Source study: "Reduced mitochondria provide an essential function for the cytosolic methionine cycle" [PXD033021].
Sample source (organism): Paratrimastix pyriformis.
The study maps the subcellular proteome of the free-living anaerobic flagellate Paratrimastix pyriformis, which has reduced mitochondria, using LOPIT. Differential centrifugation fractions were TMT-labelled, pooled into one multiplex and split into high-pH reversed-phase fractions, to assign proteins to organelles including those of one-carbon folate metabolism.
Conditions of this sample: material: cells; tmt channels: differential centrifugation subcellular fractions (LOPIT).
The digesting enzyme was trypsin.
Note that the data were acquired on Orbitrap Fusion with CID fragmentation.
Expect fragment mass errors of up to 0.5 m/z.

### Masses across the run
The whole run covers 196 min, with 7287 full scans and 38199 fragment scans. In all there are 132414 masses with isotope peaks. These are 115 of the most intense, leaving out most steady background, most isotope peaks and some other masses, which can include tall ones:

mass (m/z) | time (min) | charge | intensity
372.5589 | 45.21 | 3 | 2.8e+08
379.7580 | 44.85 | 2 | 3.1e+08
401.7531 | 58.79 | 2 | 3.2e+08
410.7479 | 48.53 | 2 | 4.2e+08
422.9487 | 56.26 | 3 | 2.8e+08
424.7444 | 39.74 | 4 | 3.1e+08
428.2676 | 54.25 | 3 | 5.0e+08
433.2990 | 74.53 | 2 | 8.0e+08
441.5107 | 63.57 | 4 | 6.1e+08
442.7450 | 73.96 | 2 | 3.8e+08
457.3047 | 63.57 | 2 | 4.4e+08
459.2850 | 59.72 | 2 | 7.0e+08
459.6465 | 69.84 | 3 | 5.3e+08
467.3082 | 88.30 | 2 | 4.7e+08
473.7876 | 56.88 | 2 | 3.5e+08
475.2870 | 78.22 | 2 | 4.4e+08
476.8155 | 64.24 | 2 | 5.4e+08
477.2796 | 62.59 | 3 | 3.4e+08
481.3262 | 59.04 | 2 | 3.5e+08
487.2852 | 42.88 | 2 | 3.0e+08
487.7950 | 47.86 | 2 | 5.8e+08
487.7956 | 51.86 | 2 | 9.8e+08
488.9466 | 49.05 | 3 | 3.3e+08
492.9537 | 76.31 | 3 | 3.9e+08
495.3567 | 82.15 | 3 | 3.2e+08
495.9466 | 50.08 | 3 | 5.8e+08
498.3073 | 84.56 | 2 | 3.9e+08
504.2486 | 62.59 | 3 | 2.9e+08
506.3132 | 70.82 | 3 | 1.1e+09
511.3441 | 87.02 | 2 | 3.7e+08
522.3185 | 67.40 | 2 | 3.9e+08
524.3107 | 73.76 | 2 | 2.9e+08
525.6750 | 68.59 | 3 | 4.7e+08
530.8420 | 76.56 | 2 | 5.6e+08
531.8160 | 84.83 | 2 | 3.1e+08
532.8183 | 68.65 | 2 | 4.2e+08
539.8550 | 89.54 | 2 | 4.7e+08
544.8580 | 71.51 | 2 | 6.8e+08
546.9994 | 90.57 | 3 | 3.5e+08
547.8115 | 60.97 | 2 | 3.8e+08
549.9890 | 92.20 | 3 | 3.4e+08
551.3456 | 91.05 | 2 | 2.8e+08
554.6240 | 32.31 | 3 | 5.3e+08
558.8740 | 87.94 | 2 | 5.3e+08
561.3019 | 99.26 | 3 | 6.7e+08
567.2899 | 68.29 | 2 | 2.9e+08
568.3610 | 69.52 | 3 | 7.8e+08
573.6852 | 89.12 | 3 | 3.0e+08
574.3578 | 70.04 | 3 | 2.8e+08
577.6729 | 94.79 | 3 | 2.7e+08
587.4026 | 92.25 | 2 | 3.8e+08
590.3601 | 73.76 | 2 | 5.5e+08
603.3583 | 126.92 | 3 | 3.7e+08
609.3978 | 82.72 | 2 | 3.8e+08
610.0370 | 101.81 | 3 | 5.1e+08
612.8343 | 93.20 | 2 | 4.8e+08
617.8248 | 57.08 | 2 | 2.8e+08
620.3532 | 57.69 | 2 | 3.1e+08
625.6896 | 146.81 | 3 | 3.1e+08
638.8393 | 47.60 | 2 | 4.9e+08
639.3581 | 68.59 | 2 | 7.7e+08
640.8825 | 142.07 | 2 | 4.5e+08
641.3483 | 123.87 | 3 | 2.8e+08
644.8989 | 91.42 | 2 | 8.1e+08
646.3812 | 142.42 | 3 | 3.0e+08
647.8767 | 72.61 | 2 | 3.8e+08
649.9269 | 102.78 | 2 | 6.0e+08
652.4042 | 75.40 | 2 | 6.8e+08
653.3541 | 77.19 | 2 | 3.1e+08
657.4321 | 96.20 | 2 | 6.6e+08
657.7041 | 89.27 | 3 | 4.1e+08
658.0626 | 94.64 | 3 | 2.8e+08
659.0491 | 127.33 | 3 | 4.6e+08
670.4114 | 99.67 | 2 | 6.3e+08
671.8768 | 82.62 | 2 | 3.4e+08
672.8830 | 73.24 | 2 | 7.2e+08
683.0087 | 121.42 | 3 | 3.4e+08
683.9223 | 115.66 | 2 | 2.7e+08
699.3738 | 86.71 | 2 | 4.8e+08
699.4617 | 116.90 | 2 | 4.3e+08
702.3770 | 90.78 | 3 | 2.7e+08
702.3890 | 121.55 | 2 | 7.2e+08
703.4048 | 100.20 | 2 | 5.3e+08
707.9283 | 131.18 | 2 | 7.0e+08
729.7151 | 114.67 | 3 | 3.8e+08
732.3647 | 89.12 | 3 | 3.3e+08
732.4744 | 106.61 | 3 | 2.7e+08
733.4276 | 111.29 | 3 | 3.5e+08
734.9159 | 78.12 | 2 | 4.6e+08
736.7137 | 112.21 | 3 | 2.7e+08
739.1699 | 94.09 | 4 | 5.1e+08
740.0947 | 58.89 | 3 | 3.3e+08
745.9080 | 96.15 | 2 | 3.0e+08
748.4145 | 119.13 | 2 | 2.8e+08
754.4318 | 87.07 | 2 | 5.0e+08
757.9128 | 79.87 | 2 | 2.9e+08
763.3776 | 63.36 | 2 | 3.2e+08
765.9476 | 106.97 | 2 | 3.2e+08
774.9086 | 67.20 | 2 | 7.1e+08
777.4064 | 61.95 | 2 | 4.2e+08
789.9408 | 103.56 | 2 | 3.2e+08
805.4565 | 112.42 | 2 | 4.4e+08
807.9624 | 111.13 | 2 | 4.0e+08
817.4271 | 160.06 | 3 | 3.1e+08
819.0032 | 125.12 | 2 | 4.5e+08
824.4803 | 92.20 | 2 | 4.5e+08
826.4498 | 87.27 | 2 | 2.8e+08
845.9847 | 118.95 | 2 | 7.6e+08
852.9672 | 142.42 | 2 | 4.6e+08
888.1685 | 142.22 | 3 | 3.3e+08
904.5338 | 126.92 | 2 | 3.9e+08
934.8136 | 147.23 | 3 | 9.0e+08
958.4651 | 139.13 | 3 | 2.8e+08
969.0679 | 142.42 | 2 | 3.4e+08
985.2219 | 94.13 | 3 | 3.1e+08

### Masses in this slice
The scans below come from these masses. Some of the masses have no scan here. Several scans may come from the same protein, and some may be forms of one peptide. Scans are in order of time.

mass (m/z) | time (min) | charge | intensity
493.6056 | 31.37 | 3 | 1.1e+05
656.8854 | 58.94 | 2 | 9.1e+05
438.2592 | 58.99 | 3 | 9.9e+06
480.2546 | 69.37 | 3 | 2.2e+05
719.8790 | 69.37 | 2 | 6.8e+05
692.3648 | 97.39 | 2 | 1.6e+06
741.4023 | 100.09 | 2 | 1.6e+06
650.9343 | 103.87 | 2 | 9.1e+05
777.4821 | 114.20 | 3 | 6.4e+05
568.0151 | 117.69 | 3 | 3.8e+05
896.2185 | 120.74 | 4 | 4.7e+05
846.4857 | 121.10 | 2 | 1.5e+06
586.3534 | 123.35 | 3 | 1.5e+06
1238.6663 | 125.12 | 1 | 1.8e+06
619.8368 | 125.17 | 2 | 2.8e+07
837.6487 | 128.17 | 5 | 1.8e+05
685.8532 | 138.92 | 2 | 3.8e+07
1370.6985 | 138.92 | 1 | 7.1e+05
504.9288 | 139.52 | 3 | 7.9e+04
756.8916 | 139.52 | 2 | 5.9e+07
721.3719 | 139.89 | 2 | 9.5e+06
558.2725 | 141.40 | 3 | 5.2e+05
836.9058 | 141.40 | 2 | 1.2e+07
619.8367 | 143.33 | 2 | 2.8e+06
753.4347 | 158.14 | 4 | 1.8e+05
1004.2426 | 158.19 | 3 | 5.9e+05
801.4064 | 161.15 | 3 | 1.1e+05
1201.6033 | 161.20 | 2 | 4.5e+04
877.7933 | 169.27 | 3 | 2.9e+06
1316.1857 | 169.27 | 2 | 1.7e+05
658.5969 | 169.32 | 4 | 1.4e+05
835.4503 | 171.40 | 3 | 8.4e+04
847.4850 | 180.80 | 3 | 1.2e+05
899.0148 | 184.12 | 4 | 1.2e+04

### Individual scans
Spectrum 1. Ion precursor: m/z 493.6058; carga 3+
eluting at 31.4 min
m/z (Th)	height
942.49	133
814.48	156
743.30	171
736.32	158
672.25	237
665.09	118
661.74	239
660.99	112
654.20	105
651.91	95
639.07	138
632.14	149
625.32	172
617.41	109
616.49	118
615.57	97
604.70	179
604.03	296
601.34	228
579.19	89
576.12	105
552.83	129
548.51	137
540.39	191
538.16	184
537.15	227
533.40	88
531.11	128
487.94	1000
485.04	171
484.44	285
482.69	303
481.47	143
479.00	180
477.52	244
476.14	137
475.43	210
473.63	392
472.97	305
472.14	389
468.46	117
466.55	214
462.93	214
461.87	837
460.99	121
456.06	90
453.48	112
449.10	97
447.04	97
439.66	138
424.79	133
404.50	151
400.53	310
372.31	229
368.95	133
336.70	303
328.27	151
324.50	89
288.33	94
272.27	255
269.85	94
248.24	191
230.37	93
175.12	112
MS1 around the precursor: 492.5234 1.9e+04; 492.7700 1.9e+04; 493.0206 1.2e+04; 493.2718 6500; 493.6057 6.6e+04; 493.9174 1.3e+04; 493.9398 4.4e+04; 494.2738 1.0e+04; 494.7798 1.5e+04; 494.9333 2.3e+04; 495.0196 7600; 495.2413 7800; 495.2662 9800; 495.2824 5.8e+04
Sequences that fit:
* (+229.16)-SVGQAAAQHQPR, 0.99
Protein: NAD-dependent epimerase/dehydratase family protein (PAPYR_2414, A0ABQ8USP5)
Peak identities: y1 (175.12) | y2 (272.27) | y3 (400.53) | y4 (537.15) | y6 (736.32) | y6++ (368.95) | y7++ (404.50) | y8++ (439.66) | b4 (601.34) | b5 (672.25) | b6 (743.30) | b6++ (372.31) | b7 (814.48) | b8 (942.49) | b8++ (472.14) | b9++ (540.39) | p-H2O+++ (487.94)

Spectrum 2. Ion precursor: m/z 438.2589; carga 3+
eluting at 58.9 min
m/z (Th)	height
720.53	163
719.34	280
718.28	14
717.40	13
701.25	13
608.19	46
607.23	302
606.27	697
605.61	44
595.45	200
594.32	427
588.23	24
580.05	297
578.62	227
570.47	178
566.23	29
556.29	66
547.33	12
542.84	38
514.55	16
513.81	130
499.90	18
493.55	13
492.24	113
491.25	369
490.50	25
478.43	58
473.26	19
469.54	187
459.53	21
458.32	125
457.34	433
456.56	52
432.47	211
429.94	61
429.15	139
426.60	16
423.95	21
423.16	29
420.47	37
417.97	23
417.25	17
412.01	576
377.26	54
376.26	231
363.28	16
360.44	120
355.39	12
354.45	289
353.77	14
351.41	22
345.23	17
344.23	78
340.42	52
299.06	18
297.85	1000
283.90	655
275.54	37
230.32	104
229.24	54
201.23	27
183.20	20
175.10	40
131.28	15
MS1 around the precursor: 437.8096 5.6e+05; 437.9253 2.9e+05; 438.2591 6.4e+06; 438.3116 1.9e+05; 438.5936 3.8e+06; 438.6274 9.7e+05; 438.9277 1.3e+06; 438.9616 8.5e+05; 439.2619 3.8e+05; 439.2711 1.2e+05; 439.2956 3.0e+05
Sequences that fit:
* (+229.16)-NLHLDDK(+229.16), 0.99
Protein: 60S ribosomal protein L5 (PAPYR_5505, A0ABQ8UHN3)
Peak identities: y1 (376.26) | y2 (491.25) | y3 (606.27) | y4 (719.34) | y4++ (360.44) | b1 (344.23) | b2 (457.34) | b3 (594.32) | b3++ (297.85) | b4++ (354.45) | b5++ (412.01) | b6++ (469.54) | y3-H2O (588.23) | a3 (566.23) | y5++ or a2 (429.15) | p-H2O+++ (432.47) | y1 iso1 (377.26) | b2 iso1 (458.32) | y2 iso1 (492.24) | b3 iso1 (595.45) | y3 iso1 (607.23) | y4 iso1 (720.53)

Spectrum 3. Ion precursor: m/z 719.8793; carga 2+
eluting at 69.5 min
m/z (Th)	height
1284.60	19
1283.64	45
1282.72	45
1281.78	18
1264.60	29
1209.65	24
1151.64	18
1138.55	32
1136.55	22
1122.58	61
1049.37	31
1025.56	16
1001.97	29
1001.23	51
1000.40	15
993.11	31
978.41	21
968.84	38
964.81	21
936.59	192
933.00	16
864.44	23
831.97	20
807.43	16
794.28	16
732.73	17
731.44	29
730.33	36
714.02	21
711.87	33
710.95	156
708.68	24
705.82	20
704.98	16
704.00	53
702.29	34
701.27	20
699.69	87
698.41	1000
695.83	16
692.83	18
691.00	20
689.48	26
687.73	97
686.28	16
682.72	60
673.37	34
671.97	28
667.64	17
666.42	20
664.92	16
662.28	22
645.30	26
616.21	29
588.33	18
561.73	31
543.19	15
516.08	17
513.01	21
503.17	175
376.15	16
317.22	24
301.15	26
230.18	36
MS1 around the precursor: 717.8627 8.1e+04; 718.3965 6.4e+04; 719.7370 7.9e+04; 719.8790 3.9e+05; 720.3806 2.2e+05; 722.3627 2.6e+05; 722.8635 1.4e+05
Sequences that fit:
* (+229.16)-ASDLTFNASQR, 0.99
Protein: Phosphoglycolate phosphatase (PAPYR_11749, A0ABQ8U5V9)
Peak identities: y8 (936.59) | y10 (1138.55) | b1 (301.15) | b3 (503.17) | b4 (616.21) | b6 (864.44) | b7 (978.41) | b8 (1049.37) | b9 (1136.55) | b10 (1264.60) | p-H2O++ (710.95)

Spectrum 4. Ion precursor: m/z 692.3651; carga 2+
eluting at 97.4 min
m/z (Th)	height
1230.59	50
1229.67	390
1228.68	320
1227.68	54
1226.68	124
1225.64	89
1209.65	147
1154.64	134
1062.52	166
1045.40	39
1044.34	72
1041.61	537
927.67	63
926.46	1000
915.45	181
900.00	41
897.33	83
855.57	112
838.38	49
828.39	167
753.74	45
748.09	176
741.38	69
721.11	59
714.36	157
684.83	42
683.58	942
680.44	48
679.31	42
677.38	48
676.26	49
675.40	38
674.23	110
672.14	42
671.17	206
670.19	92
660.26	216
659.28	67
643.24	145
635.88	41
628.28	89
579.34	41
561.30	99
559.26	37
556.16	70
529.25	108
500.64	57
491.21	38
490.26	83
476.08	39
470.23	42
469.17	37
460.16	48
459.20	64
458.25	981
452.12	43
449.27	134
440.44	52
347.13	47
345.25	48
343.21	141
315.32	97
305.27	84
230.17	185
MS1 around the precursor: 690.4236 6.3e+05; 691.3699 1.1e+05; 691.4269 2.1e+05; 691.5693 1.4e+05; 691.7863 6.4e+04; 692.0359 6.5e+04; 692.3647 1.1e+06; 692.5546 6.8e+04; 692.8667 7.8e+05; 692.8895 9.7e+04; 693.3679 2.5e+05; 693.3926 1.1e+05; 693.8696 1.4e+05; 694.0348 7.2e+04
Sequences that fit:
* (+229.16)-IDANANSFFR, 0.99
Protein: U3 small nucleolar RNA-associated protein 12 (PAPYR_6107, A0ABQ8UIC0)
Peak identities: y3 (469.17) | y4 (556.16) | y5 (670.19) | y6 (741.38) | y7 (855.57) | y8 (926.46) | y9 (1041.61) | b1 (343.21) | b2 (458.25) | b3 (529.25) | b4 (643.24) | b5 (714.36) | b6 (828.39) | b7 (915.45) | b8 (1062.52) | b9 (1209.65) | y3-NH3 (452.12) | y7-NH3 (838.38) | a1 (315.32) | p-H2O++ (683.58) | b2 iso1 (459.20)

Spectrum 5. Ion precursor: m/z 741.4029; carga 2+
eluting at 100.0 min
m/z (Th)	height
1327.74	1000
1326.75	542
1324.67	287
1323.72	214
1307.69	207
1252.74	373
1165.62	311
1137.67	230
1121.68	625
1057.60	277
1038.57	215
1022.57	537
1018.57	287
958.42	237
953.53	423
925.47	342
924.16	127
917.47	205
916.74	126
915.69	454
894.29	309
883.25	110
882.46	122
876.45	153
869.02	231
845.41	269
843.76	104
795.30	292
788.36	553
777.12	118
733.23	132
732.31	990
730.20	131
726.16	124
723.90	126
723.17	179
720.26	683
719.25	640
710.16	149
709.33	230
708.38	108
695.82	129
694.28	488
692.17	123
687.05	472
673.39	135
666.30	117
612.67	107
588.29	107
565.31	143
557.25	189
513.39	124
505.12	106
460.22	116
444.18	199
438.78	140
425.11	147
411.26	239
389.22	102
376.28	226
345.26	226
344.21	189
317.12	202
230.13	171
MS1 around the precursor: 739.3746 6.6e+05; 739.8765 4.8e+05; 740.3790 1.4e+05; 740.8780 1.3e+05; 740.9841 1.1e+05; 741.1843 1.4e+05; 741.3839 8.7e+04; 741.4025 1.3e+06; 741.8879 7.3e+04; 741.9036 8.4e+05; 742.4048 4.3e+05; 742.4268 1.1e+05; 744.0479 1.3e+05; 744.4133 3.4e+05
Sequences that fit:
* (+229.16)-DVIC(+57.02)QIVYSR, 0.99
Protein: 60S ribosomal protein L5 (PAPYR_5505, A0ABQ8UHN3)
Peak identities: y3 (425.11) | y7 (925.47) | y8 (1038.57) | y9 (1137.67) | b1 (345.26) | b2 (444.18) | b3 (557.25) | b5 (845.41) | b6 (958.42) | b7 (1057.60) | b9 (1307.69) | a1 (317.12) | p-H2O++ (732.31)

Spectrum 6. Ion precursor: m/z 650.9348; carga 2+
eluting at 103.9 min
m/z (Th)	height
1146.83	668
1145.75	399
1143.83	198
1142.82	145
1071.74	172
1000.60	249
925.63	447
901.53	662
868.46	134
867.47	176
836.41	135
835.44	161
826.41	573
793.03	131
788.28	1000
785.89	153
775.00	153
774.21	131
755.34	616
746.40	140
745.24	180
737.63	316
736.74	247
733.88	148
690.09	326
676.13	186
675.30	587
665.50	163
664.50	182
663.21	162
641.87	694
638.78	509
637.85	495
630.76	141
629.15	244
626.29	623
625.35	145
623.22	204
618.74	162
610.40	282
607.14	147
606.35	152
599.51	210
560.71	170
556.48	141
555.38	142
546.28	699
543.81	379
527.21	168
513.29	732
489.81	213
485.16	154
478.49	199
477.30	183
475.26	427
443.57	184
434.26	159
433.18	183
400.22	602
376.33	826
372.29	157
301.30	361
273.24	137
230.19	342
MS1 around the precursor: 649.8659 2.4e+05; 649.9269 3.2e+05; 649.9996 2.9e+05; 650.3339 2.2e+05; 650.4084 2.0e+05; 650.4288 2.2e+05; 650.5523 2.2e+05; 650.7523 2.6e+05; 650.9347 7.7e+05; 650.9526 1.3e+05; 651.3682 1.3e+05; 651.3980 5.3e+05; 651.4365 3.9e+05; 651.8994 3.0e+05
Sequences that fit:
* (+229.16)-AVLLEAVK(+229.16), 0.99
Protein: U3 small nucleolar RNA-associated protein 12 (PAPYR_6107, A0ABQ8UIC0)
Peak identities: y1 (376.33) | y2 (475.26) | y3 (546.28) | y4 (675.30) | y5 (788.28) | y6 (901.53) | y7 (1000.60) | b2 (400.22) | b3 (513.29) | b4 (626.29) | b5 (755.34) | b6 (826.41) | b7 (925.63) | a1 (273.24) | a2 (372.29) | p-H2O++ (641.87) | y4 iso1 (676.13)

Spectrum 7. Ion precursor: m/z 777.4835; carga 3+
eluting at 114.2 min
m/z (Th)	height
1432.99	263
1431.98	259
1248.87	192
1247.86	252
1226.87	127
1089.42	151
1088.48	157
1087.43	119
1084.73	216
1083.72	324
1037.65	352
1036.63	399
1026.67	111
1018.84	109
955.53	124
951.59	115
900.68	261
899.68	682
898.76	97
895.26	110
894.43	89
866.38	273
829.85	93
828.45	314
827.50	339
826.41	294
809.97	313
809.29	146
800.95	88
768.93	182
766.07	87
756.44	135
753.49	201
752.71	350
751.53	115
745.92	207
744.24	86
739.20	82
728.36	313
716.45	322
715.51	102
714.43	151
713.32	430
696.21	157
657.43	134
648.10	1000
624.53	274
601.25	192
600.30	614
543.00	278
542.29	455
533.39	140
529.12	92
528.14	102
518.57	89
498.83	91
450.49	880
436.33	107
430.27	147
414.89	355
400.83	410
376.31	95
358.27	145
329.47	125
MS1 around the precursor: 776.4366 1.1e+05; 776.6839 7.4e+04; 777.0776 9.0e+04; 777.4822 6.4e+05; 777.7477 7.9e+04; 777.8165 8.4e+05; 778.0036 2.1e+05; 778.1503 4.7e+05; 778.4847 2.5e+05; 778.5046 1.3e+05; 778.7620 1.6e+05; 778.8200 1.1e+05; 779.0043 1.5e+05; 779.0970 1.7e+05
Sequences that fit:
* (+229.16)-K(+229.16)AGLAPSPNPLLLGLSPAR, 0.99
Protein: U3 small nucleolar RNA-associated protein 12 (PAPYR_6107, A0ABQ8UIC0)
Peak identities: y4 (430.27) | y6 (600.30) | y7 (713.32) | y8 (826.41) | y10 (1036.63) | y12 (1247.86) | y12++ (624.53) | y14 (1431.98) | y14++ (716.45) | b3++ (358.27) | b4++ (414.89) | b5 (899.68) | b5++ (450.49) | b6++ (498.83) | b7 (1083.72) | b7++ (542.29) | b9++ (648.10) | b11++ (752.71) | b12++ (809.97) | b13++ (866.38) | b14++ (894.43) | b15++ (951.59) | y6 iso1 (601.25) | y7 iso1 (714.43) | b5 iso1 (900.68) | b7 iso1 (1084.73) | y12 iso1 (1248.87) | y14 iso1 (1432.99)

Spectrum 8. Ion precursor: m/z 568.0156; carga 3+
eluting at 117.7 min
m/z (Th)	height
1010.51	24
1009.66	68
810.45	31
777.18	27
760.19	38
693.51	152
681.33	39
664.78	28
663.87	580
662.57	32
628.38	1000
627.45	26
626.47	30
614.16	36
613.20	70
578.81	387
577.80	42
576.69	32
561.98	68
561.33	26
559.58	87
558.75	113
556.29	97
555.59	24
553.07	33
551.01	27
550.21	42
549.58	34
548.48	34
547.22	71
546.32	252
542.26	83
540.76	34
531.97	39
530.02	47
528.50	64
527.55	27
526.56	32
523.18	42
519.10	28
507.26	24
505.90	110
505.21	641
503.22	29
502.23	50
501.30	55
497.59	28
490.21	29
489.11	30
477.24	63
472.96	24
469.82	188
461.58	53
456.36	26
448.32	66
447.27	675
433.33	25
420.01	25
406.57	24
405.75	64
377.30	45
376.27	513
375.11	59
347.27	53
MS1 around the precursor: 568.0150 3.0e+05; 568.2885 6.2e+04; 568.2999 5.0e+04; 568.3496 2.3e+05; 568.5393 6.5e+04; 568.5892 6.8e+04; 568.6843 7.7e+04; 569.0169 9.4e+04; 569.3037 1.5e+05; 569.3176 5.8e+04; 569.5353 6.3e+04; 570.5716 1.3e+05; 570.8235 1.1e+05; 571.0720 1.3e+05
Sequences that fit:
* (+229.16)-LLGPAEQAFVAK(+229.16), 0.99
Protein: Transformation/transcription domain-associated protein (PAPYR_1892, A0ABQ8URJ0)
Peak identities: y1 (376.27) | y2 (447.27) | y3 (546.32) | y4 (693.51) | b2 (456.36) | b5 (681.33) | b6 (810.45) | b7++ (469.82) | b8 (1009.66) | b8++ (505.21) | b9++ (578.81) | b10++ (628.38) | b11++ (663.87) | y1 iso1 (377.30) | y2 iso1 (448.32) | y3 iso1 (547.22) | b8 iso1 (1010.51)

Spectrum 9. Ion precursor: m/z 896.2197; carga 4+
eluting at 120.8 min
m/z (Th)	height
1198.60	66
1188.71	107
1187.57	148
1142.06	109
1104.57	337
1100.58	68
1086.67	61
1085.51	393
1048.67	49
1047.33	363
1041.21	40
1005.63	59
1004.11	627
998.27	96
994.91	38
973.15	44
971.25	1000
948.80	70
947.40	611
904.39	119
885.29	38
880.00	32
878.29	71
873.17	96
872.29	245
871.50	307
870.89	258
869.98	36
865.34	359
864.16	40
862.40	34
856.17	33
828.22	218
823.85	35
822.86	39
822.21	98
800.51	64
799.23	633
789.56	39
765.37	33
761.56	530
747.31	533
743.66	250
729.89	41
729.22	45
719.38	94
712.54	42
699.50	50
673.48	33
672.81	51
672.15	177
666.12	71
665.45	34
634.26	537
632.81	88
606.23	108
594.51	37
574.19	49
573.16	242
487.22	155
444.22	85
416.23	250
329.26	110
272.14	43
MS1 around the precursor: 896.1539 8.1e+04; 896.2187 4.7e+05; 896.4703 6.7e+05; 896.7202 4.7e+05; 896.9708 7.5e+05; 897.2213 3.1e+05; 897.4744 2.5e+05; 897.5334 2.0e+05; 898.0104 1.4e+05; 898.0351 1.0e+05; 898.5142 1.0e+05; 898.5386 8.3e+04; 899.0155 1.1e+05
Sequences that fit:
* (+229.16)-NLHLDDK(+229.16)YPGVANVTGEISEVEAVEDGPR, 0.99
Protein: 60S ribosomal protein L5 (PAPYR_5505, A0ABQ8UHN3)
Peak identities: y2 (272.14) | y3 (329.26) | y4 (444.22) | y5 (573.16) | y6 (672.15) | y9 (971.25) | y10 (1100.58) | y11 (1187.57) | y14++ (743.66) | b14++ (998.27) | b15++ (1048.67) | b17++ (1142.06) | b17+++ (761.56) | b18+++ (799.23) | b19+++ (828.22) | b20+++ (871.50) | b21+++ (904.39) | b22+++ (947.40) | b24+++ (1004.11) | b26+++ (1085.51) | b27+++ (1104.57) | b5 or b19-H2O+++ (822.21) | y5 iso1 (574.19) | y11 iso1 (1188.71)

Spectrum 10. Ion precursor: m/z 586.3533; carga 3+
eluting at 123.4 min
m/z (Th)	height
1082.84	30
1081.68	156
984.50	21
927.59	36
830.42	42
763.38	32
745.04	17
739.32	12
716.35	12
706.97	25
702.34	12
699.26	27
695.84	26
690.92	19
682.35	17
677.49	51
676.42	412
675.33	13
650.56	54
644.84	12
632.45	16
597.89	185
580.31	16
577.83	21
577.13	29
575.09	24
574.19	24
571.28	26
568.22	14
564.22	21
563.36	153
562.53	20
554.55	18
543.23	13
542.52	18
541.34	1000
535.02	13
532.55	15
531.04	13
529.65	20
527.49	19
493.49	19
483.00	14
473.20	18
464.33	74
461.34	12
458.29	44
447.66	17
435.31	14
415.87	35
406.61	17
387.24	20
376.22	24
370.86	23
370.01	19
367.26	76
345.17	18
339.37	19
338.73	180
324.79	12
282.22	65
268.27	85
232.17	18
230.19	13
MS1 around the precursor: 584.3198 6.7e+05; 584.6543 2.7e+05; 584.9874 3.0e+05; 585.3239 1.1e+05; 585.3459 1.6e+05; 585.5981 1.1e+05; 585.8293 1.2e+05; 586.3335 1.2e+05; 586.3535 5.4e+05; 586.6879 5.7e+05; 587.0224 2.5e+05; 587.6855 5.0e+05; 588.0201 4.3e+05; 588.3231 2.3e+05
Sequences that fit:
* (+229.16)-HPVLPGPMQLLLGR, 0.99
Protein: NAD-dependent epimerase/dehydratase family protein (PAPYR_2414, A0ABQ8USP5)
Peak identities: y4 (458.29) | y5 (571.28) | y6 (699.26) | y9 (984.50) | y10 (1081.68) | y10++ (541.34) | y11++ (597.89) | y13++ (695.84) | b1 (367.26) | b3 (563.36) | b3++ (282.22) | b4 (676.42) | b4++ (338.73) | b10++ (650.56) | b11++ (706.97) | b12++ (763.38) | b3 iso1 (564.22) | b4 iso1 (677.49) | y10 iso1 (1082.84)

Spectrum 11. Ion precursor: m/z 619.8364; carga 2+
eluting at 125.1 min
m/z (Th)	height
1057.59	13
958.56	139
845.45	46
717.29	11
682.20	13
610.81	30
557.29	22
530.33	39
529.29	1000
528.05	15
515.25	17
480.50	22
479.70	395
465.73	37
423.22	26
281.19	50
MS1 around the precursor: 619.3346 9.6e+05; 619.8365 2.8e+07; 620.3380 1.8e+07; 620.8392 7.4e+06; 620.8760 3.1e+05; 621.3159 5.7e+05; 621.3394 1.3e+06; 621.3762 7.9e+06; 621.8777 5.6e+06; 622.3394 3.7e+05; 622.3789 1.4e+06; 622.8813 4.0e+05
Relative to scan 5, this peptide measures about 243.13 Da lighter. Recurring here: that scan's b3, b5, b6 and b7.
Sequences that fit:
* (+229.16)-DVIC(+57.02)QIVY, 0.99
Protein: 60S ribosomal protein L5 (PAPYR_5505, A0ABQ8UHN3)
Peak identities: y2 (281.19) | b3 (557.29) | b4 (717.29) | b5 (845.45) | b6 (958.56) | b7 (1057.59) | a3 (529.29) | p-H2O++ (610.81)

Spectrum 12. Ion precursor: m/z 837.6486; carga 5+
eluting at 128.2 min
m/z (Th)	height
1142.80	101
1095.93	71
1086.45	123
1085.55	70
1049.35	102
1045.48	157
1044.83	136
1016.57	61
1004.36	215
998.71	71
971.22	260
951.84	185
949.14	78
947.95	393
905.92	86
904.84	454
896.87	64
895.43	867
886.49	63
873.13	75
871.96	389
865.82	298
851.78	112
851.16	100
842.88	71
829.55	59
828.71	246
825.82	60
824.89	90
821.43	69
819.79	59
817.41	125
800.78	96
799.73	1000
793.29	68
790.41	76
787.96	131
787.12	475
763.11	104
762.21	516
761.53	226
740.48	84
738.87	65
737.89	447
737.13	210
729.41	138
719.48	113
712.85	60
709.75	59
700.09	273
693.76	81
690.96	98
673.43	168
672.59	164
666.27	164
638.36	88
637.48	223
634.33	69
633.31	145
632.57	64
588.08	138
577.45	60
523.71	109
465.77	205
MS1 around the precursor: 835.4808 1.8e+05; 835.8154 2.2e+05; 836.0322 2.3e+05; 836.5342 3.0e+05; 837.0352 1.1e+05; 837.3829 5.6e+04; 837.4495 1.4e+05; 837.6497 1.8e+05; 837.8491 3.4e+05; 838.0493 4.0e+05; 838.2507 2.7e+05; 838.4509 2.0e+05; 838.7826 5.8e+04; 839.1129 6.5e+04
Sequences that fit:
* (+229.16)-NLHLDDK(+229.16)YPGVAN(+0.98)VTGEISEVEAVEDGPRPFK(+229.16), 0.50
* (+229.16)-N(+0.98)LHLDDK(+229.16)YPGVANVTGEISEVEAVEDGPRPFK(+229.16), 0.30
The peaks do not settle the modification site.
Protein: 60S ribosomal protein L5 (PAPYR_5505, A0ABQ8UHN3), if the peptide is right
Peak identities, assuming the first: y6++ (465.77) | y7 (1045.48) | y8++ (588.08) | y9++ (637.48) | y11++ (737.89) | y12++ (787.12) | y14++ (895.43) | y17++ (1044.83) | b8++ (729.41) | b15++ (1049.35) | b17+++ (762.21) | b18+++ (799.73) | b19+++ (828.71) | b21+++ (904.84) | b22+++ (947.95) | b24+++ (1004.36) | b3-NH3 (577.45)

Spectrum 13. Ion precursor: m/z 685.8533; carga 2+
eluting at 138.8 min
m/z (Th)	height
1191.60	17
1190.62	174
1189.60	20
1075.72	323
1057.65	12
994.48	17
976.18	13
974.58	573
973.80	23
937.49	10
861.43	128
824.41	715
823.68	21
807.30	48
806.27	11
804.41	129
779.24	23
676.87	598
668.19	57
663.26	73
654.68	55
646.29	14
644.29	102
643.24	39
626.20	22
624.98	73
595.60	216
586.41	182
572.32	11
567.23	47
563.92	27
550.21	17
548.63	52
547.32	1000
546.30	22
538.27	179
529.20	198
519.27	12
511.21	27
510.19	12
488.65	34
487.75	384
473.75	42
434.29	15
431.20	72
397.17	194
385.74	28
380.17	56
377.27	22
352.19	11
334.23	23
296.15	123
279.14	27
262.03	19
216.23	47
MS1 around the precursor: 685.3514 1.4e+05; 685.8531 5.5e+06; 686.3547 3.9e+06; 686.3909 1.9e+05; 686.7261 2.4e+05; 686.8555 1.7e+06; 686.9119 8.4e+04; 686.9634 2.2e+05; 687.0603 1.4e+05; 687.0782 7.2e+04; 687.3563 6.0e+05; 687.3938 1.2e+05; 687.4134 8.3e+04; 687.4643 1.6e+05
Sequences that fit:
* (+229.16)-FGLPC(+57.02)GLTNY, 0.99
Protein: 60S ribosomal protein L5 (PAPYR_5505, A0ABQ8UHN3)
Peak identities: y2 (296.15) | y3 (397.17) | y5 (567.23) | y7 (824.41) | b1 (377.27) | b2 (434.29) | b3 (547.32) | b4 (644.29) | b5 (804.41) | b6 (861.43) | b7 (974.58) | b8 (1075.72) | b9 (1189.60) | y2-NH3 (279.14) | y3-NH3 (380.17) | y7-NH3 (807.30) | b3-H2O (529.20) | p-H2O++ (676.87)

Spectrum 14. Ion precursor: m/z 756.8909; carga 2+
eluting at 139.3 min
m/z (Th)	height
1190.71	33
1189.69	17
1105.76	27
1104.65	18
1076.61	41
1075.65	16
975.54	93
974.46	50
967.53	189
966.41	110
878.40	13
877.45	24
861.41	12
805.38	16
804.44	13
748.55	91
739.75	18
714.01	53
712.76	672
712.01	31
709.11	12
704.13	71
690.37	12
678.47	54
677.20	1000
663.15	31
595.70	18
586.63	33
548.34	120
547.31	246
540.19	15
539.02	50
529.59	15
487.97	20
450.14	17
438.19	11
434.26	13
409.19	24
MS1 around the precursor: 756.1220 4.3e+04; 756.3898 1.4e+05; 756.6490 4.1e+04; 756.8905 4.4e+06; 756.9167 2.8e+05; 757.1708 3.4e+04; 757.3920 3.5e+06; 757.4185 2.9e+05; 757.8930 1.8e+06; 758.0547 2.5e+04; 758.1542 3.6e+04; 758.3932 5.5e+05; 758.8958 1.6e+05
Compared with scan 13, the neutral mass is about 142.08 Da heavier. Recurring here: that scan's b3, b6 and b7. Shifted by that mass: scan 13's y2 to 438.19 (y4 here), y3 to 539.02 (y5 here), y7 to 966.41 (y9 here).
Sequences that fit:
* (+229.16)-FGLPC(+57.02)GLTNYAA, 0.90
Protein: 60S ribosomal protein L5 (PAPYR_5505, A0ABQ8UHN3)
Peak identities: y4 (438.19) | y5 (539.02) | y9 (966.41) | b3 (547.31) | b6 (861.41) | b7 (974.46) | y5 iso1 (540.19) | b3 iso1 (548.34)

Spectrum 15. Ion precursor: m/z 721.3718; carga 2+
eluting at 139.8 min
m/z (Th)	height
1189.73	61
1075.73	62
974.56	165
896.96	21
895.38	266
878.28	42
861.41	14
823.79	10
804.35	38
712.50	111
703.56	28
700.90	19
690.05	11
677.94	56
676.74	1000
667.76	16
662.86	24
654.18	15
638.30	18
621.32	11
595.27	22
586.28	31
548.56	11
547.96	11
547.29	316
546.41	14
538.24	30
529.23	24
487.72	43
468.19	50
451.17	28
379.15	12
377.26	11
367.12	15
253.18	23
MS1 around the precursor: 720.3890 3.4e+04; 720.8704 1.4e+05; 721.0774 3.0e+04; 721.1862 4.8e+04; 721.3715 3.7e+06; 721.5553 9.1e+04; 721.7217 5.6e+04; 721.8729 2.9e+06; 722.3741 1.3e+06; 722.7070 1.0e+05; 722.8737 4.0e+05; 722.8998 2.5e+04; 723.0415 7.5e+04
Relative to scan 13, this peptide measures about 71.04 Da heavier. Shared peaks include scan 13's b1, b3, b5, b6, b7, b8 and b9. Moved by the same mass: that scan's y2 to 367.12 (y3 here), y3 to 468.19 (y4 here), y7 to 895.38 (y8 here).
Sequences that fit:
* (+229.16)-FGLPC(+57.02)GLTNYA, 0.99
Protein: 60S ribosomal protein L5 (PAPYR_5505, A0ABQ8UHN3)
Peak identities: y2 (253.18) | y3 (367.12) | y4 (468.19) | y8 (895.38) | b1 (377.26) | b3 (547.29) | b5 (804.35) | b6 (861.41) | b7 (974.56) | b8 (1075.73) | b9 (1189.73) | y4-NH3 (451.17) | y8-NH3 (878.28) | b3-H2O (529.23) | p-H2O++ (712.50)

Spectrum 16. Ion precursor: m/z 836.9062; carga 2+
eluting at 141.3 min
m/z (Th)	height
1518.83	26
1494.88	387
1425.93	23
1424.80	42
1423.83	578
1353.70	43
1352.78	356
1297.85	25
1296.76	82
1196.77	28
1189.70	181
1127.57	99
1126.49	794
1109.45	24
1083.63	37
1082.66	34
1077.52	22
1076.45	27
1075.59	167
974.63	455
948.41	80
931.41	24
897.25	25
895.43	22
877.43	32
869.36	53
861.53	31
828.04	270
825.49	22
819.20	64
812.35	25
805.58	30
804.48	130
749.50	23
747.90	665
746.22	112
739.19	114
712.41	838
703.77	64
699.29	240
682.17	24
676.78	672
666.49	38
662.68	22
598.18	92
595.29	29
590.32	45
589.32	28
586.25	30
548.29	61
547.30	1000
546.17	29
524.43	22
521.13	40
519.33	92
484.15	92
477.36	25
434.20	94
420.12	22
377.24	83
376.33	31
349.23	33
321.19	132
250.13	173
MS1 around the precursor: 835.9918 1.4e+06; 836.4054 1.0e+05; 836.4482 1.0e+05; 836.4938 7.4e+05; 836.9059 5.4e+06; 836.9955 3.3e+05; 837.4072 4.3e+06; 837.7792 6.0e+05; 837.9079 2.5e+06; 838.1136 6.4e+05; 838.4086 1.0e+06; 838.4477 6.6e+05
Compared with scan 14, this peptide measures about 160.03 Da heavier. The peaks in common include that scan's b3, b6 and b7. Shifted by that mass: scan 14's y4 to 598.18 (y5 here), y5 to 699.29 (y6 here), y9 to 1126.49 (y10 here).
Sequences that fit:
* (+229.16)-FGLPC(+57.02)GLTNYAAC(+57.02), 0.99
Protein: 60S ribosomal protein L5 (PAPYR_5505, A0ABQ8UHN3)
Peak identities: y2 (250.13) | y3 (321.19) | y4 (484.15) | y5 (598.18) | y6 (699.29) | y7 (812.35) | y8 (869.36) | y10 (1126.49) | y12 (1296.76) | b1 (377.24) | b2 (434.20) | b3 (547.30) | b5 (804.48) | b6 (861.53) | b7 (974.63) | b8 (1075.59) | b9 (1189.70) | b10 (1352.78) | b11 (1423.83) | b12 (1494.88) | y6-NH3 (682.17) | y10-NH3 (1109.45) | a1 (349.23) | a3 (519.33) | p-H2O++ (828.04) | b3 iso1 (548.29) | b5 iso1 (805.58) | b8 iso1 (1076.45) | y10 iso1 (1127.57) | y12 iso1 (1297.85) | b10 iso1 (1353.70) | b11 iso1 (1424.80)

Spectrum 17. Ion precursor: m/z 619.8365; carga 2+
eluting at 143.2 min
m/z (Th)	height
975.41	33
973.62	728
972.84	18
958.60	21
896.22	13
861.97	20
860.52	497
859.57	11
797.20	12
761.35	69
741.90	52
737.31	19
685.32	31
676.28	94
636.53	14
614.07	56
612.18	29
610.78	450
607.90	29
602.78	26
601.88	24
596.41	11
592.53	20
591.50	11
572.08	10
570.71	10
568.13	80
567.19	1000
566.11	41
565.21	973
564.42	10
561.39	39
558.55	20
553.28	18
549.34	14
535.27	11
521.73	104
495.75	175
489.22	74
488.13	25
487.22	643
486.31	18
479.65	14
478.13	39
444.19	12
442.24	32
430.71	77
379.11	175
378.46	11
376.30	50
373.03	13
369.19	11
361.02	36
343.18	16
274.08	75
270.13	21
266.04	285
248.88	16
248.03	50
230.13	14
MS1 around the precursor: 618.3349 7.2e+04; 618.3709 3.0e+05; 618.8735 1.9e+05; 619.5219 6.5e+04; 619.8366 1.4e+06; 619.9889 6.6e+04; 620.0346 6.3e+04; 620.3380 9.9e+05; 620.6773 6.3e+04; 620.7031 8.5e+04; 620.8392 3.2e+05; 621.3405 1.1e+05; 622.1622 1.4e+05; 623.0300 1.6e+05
Sequences that fit:
* (+229.16)-IVGDFVLC(+57.02)S, 0.99
Protein: 60S ribosomal protein L5 (PAPYR_5505, A0ABQ8UHN3)
Peak identities: y2 (266.04) | y3 (379.11) | y4 (478.13) | b2 (442.24) | b5 (761.35) | b6 (860.52) | b7 (973.62) | y2-H2O (248.03) | y3-H2O (361.02) | p-H2O++ (610.78)

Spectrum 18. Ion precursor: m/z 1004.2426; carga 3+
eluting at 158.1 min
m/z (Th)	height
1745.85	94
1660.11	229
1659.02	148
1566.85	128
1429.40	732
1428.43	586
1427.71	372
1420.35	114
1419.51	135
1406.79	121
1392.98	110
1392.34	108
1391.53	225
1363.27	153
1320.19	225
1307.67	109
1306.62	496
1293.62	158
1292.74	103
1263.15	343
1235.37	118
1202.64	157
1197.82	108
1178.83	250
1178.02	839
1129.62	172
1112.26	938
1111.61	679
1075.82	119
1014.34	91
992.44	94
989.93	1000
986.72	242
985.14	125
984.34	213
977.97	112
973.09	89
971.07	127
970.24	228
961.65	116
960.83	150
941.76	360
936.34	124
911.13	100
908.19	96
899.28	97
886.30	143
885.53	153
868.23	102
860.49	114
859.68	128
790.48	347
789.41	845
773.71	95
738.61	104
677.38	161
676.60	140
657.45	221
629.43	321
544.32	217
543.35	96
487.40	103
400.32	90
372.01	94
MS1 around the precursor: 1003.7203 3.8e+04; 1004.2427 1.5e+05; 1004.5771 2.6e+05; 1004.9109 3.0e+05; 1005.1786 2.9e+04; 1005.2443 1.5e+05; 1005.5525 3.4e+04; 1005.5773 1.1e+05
Sequences that fit:
* (+229.16)-GISGLPMVIVRPAVVYGPADVFGLTPR, 0.99
Protein: NAD-dependent epimerase/dehydratase family protein (PAPYR_2414, A0ABQ8USP5)
Peak identities: y5 (543.35) | y7 (789.41) | y11 (1129.62) | y12 (1292.74) | y13 (1391.53) | y16 (1659.02) | y17++ (908.19) | y19++ (1014.34) | y22++ (1178.02) | y25++ (1306.62) | b2 (400.32) | b3 (487.40) | b4 (544.32) | b5 (657.45) | b7 (885.53) | b16++ (941.76) | b17++ (970.24) | b20++ (1111.61) | b24++ (1320.19) | a5 (629.43) | b23++ or y24++ (1263.15) | y7 iso1 (790.48) | y13 iso1 (1392.34)

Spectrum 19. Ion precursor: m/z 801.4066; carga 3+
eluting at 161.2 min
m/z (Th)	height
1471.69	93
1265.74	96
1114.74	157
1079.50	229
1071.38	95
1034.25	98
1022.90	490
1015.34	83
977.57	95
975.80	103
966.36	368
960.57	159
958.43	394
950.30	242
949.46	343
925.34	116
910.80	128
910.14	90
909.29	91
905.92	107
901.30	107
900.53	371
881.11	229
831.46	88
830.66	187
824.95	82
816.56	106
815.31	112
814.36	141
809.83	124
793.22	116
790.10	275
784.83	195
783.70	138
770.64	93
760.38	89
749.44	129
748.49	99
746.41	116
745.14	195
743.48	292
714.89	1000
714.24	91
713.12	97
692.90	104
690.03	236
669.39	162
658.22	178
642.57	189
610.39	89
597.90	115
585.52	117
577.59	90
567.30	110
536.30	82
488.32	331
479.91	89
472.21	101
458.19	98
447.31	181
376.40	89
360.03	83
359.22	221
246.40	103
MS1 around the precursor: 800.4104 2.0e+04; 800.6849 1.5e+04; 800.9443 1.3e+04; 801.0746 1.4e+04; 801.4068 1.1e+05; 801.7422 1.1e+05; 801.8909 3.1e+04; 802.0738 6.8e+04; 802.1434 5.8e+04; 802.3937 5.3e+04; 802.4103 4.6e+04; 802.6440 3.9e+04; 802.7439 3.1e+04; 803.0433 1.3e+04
Sequences that fit:
* FGLPC(+57.02)GLTNYAAC(+57.02)YATGLLLAR, 0.99
Protein: 60S ribosomal protein L5 (PAPYR_5505, A0ABQ8UHN3)
Peak identities: y3 (359.22) | y4 (472.21) | y5 (585.52) | y6 (642.57) | y7 (743.48) | y8 (814.36) | y9 (977.57) | b11++ (597.90) | b12 (1265.74) | b15++ (830.66) | b16++ (881.11) | b17++ (909.29) | b18++ (966.36) | b19++ (1022.90) | b20++ (1079.50) | b21++ (1114.74) | y5-H2O (567.30) | b17-H2O++ (900.53) | b9 or y9-NH3 (960.57)

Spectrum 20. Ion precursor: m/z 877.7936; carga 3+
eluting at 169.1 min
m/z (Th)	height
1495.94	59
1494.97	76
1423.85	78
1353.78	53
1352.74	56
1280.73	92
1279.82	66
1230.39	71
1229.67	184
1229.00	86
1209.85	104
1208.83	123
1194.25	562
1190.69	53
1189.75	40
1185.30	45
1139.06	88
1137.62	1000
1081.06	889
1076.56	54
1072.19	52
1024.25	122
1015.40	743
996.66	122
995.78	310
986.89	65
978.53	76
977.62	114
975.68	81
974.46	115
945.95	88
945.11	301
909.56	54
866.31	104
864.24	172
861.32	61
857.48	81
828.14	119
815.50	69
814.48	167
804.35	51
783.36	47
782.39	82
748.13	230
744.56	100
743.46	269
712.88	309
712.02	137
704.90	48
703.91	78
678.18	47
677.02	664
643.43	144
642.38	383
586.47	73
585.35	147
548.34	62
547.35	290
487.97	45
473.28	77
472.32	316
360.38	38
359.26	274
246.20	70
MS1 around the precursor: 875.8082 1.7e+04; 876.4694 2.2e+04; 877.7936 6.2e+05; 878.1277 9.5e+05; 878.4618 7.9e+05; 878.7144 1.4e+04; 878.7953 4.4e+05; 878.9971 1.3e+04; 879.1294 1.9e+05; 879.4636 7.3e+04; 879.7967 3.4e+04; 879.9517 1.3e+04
Compared with scan 19, this peptide measures about 229.16 Da heavier. The peaks in common include that scan's y3, y4, y5, y6, y7, y8 and y9. Shifted by that mass, divided by the ion's charge: scan 19's b15++ to 945.11, b16++ to 995.78, b17++ to 1024.25, b21++ to 1229.00.
Sequences that fit:
* (+229.16)-FGLPC(+57.02)GLTNYAAC(+57.02)YATGLLLAR, 0.99
Protein: 60S ribosomal protein L5 (PAPYR_5505, A0ABQ8UHN3)
Peak identities: y2 (246.20) | y3 (359.26) | y4 (472.32) | y5 (585.35) | y6 (642.38) | y7 (743.46) | y8 (814.48) | y9 (977.62) | y10 (1137.62) | y12 (1279.82) | b3 (547.35) | b5 (804.35) | b6 (861.32) | b7 (974.46) | b9 (1189.75) | b10 (1352.74) | b10++ (677.02) | b11 (1423.85) | b12++ (748.13) | b13++ (828.14) | b14++ (909.56) | b15++ (945.11) | b16++ (995.78) | b17++ (1024.25) | b21++ (1229.00) | y11-H2O (1190.69) | y3 iso1 (360.38) | y4 iso1 (473.28) | b3 iso1 (548.34) | y5 iso1 (586.47) | y6 iso1 (643.43) | y7 iso1 (744.56) | y8 iso1 (815.50) | y9 iso1 (978.53) | b10 iso1 (1353.78)

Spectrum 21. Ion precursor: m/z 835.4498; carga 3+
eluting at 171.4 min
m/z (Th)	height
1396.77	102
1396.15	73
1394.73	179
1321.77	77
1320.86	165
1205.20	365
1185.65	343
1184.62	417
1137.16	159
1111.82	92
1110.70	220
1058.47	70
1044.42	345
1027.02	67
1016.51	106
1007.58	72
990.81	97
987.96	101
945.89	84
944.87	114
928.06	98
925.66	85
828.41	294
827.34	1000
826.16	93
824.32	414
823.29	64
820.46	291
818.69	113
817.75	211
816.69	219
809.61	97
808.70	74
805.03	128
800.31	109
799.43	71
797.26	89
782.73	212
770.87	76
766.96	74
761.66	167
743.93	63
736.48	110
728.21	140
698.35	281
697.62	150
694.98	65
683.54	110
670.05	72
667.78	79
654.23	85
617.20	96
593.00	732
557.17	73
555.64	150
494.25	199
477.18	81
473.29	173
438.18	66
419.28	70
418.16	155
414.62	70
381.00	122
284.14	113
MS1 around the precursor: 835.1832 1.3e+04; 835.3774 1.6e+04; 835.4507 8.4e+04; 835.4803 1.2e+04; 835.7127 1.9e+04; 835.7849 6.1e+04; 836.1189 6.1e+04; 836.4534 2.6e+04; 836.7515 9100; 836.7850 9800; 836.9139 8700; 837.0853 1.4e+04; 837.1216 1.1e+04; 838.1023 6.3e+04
Sequences that fit:
* (+229.16)-C(+57.02)QVPLPGEPLPAWADLLWGR, 0.90
Protein: Transformation/transcription domain-associated protein (PAPYR_1892, A0ABQ8URJ0)
Peak identities: y3 (418.16) | y8 (1016.51) | y10 (1184.62) | y10++ (593.00) | y12 (1394.73) | y12++ (698.35) | y17++ (944.87) | y19++ (1058.47) | b3 (617.20) | b5 (827.34) | b8 (1110.70) | b10 (1320.86) | b16++ (987.96) | b17++ (1044.42) | b18++ (1137.16) | a5 (799.43) | b5 iso1 (828.41) | b8 iso1 (1111.82) | y10 iso1 (1185.65) | b10 iso1 (1321.77)

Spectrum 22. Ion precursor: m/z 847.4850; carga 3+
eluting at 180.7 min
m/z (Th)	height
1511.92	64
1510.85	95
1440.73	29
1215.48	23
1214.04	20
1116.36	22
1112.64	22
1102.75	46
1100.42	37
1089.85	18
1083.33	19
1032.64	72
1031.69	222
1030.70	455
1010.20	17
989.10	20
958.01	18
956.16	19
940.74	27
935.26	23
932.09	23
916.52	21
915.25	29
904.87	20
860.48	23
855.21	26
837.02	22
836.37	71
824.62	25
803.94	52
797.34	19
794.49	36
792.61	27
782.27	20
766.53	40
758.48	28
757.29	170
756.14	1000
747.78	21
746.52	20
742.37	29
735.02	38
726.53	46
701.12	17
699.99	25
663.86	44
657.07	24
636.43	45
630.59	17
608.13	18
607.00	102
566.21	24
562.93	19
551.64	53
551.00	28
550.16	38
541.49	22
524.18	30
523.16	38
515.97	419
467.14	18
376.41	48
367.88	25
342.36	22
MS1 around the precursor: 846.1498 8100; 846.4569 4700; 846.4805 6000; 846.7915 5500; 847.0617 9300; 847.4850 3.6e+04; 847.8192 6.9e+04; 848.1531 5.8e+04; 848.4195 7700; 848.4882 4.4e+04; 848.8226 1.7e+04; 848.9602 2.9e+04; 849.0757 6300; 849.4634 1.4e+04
Sequences that fit:
* (+229.16)-QAEAILDELLNAPPAELFK(+229.16), 0.99
Protein: Rab3 GTPase-activating protein catalytic subunit (PAPYR_3785, A0ABQ8ULI6)
Peak identities: y1 (376.41) | y3 (636.43) | y7 (1030.70) | y7++ (515.97) | b5 (742.37) | b9++ (607.00) | b12 (1510.85) | b12++ (756.14) | y6-NH3 (916.52) | y7 iso1 (1031.69) | b12 iso1 (1511.92)

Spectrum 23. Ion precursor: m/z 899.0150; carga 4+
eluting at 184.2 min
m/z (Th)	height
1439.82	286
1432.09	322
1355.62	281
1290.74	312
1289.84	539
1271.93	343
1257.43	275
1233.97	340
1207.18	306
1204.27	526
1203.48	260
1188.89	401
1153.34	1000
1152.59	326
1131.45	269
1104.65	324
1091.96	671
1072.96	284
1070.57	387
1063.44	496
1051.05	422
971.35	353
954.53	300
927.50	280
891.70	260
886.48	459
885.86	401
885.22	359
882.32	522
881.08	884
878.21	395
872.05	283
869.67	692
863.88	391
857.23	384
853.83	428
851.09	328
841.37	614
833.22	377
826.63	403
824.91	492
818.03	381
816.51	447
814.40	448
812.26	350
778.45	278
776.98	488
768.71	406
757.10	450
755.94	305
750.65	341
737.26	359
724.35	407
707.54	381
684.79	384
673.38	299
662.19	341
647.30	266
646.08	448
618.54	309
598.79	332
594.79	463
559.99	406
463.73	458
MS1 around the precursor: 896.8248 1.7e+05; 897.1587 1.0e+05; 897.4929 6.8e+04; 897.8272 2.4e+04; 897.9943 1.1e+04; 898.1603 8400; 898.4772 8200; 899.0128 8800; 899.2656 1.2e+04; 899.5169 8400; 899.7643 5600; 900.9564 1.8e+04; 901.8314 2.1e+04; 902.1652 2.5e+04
Sequences that fit:
* (+229.16)-TLGAALLGYVTPPAVGLPPPVGPGVDPLAAADQLR, 0.60
Protein: Transformation/transcription domain-associated protein (PAPYR_1892, A0ABQ8URJ0), if the peptide is right
Peak identities: y6 (673.38) | y9 (954.53) | y18++ (885.86) | y24++ (1152.59) | y25++ (1203.48) | b7 (869.67) | b10 (1188.89) | b11 (1289.84) | b11 iso1 (1290.74)

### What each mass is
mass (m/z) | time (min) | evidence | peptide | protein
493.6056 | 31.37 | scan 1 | (+229.16)-SVGQAAAQHQPR | NAD-dependent epimerase/dehydratase family protein (A0ABQ8USP5)
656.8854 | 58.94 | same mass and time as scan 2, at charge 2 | (+229.16)-NLHLDDK(+229.16) | 60S ribosomal protein L5 (A0ABQ8UHN3)
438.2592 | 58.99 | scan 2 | (+229.16)-NLHLDDK(+229.16) | 60S ribosomal protein L5 (A0ABQ8UHN3)
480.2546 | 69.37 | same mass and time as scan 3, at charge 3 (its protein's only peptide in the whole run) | (+229.16)-ASDLTFNASQR | Phosphoglycolate phosphatase (A0ABQ8U5V9) (rests on one peptide)
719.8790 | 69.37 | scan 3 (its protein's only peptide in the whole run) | (+229.16)-ASDLTFNASQR | Phosphoglycolate phosphatase (A0ABQ8U5V9) (rests on one peptide)
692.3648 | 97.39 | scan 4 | (+229.16)-IDANANSFFR | U3 small nucleolar RNA-associated protein 12 (A0ABQ8UIC0)
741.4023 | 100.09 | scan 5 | (+229.16)-DVIC(+57.02)QIVYSR | 60S ribosomal protein L5 (A0ABQ8UHN3)
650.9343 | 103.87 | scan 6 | (+229.16)-AVLLEAVK(+229.16) | U3 small nucleolar RNA-associated protein 12 (A0ABQ8UIC0)
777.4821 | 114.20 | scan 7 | (+229.16)-K(+229.16)AGLAPSPNPLLLGLSPAR | U3 small nucleolar RNA-associated protein 12 (A0ABQ8UIC0)
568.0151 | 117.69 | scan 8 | (+229.16)-LLGPAEQAFVAK(+229.16) | Transformation/transcription domain-associated protein (A0ABQ8URJ0)
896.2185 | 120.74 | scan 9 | (+229.16)-NLHLDDK(+229.16)YPGVANVTGEISEVEAVEDGPR | 60S ribosomal protein L5 (A0ABQ8UHN3)
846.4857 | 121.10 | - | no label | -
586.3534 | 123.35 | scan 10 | (+229.16)-HPVLPGPMQLLLGR | NAD-dependent epimerase/dehydratase family protein (A0ABQ8USP5)
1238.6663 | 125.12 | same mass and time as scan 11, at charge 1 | (+229.16)-DVIC(+57.02)QIVY | 60S ribosomal protein L5 (A0ABQ8UHN3)
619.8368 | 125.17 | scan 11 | (+229.16)-DVIC(+57.02)QIVY | 60S ribosomal protein L5 (A0ABQ8UHN3)
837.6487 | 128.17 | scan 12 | (+229.16)-NLHLDDK(+229.16)YPGVAN(+0.98)VTGEISEVEAVEDGPRPFK(+229.16) (only a guess) | 60S ribosomal protein L5 (A0ABQ8UHN3), if the peptide is right
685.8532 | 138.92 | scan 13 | (+229.16)-FGLPC(+57.02)GLTNY | 60S ribosomal protein L5 (A0ABQ8UHN3)
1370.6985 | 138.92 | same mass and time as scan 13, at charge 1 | (+229.16)-FGLPC(+57.02)GLTNY | 60S ribosomal protein L5 (A0ABQ8UHN3)
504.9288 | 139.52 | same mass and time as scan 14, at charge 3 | (+229.16)-FGLPC(+57.02)GLTNYAA | 60S ribosomal protein L5 (A0ABQ8UHN3)
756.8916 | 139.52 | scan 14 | (+229.16)-FGLPC(+57.02)GLTNYAA | 60S ribosomal protein L5 (A0ABQ8UHN3)
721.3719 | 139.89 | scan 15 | (+229.16)-FGLPC(+57.02)GLTNYA | 60S ribosomal protein L5 (A0ABQ8UHN3)
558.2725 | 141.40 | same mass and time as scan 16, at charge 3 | (+229.16)-FGLPC(+57.02)GLTNYAAC(+57.02) | 60S ribosomal protein L5 (A0ABQ8UHN3)
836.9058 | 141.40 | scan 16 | (+229.16)-FGLPC(+57.02)GLTNYAAC(+57.02) | 60S ribosomal protein L5 (A0ABQ8UHN3)
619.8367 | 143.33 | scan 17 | (+229.16)-IVGDFVLC(+57.02)S | 60S ribosomal protein L5 (A0ABQ8UHN3)
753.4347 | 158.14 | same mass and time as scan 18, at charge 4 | (+229.16)-GISGLPMVIVRPAVVYGPADVFGLTPR | NAD-dependent epimerase/dehydratase family protein (A0ABQ8USP5)
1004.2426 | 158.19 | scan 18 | (+229.16)-GISGLPMVIVRPAVVYGPADVFGLTPR | NAD-dependent epimerase/dehydratase family protein (A0ABQ8USP5)
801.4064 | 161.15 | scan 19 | FGLPC(+57.02)GLTNYAAC(+57.02)YATGLLLAR | 60S ribosomal protein L5 (A0ABQ8UHN3)
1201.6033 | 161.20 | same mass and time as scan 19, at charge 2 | FGLPC(+57.02)GLTNYAAC(+57.02)YATGLLLAR | 60S ribosomal protein L5 (A0ABQ8UHN3)
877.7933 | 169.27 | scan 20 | (+229.16)-FGLPC(+57.02)GLTNYAAC(+57.02)YATGLLLAR | 60S ribosomal protein L5 (A0ABQ8UHN3)
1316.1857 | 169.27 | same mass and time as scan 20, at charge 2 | (+229.16)-FGLPC(+57.02)GLTNYAAC(+57.02)YATGLLLAR | 60S ribosomal protein L5 (A0ABQ8UHN3)
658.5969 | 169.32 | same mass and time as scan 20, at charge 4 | (+229.16)-FGLPC(+57.02)GLTNYAAC(+57.02)YATGLLLAR | 60S ribosomal protein L5 (A0ABQ8UHN3)
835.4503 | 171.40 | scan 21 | (+229.16)-C(+57.02)QVPLPGEPLPAWADLLWGR | Transformation/transcription domain-associated protein (A0ABQ8URJ0)
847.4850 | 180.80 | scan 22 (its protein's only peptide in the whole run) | (+229.16)-QAEAILDELLNAPPAELFK(+229.16) | Rab3 GTPase-activating protein catalytic subunit (A0ABQ8ULI6) (rests on one peptide)
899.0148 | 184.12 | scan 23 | (+229.16)-TLGAALLGYVTPPAVGLPPPVGPGVDPLAAADQLR (uncertain) | Transformation/transcription domain-associated protein (A0ABQ8URJ0), if the peptide is right

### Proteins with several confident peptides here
- Scans 1, 10 and 18: 3 peptides of NAD-dependent epimerase/dehydratase family protein (PAPYR_2414, A0ABQ8USP5). These scans cover residues 5642-5653, 5696-5722 and 6665-6678 of its 6895 residues.
- Scans 2, 5, 9, 11, 13, 14, 15, 16, 17, 19 and 20: 10 peptides of 60S ribosomal protein L5 (PAPYR_5505, A0ABQ8UHN3). These scans cover residues 219-237, 246-267 and 272-300 of its 472 residues. Scan 12 may belong here too.
- Scans 4, 6 and 7: 3 peptides of U3 small nucleolar RNA-associated protein 12 (PAPYR_6107, A0ABQ8UIC0). These scans cover residues 707-714, 1072-1090 and 1204-1213 of its 1274 residues.
- Scans 8 and 21: 2 peptides of Transformation/transcription domain-associated protein (PAPYR_1892, A0ABQ8URJ0). These scans cover residues 248-259 and 921-940 of its 2279 residues. Scan 23 may belong here too.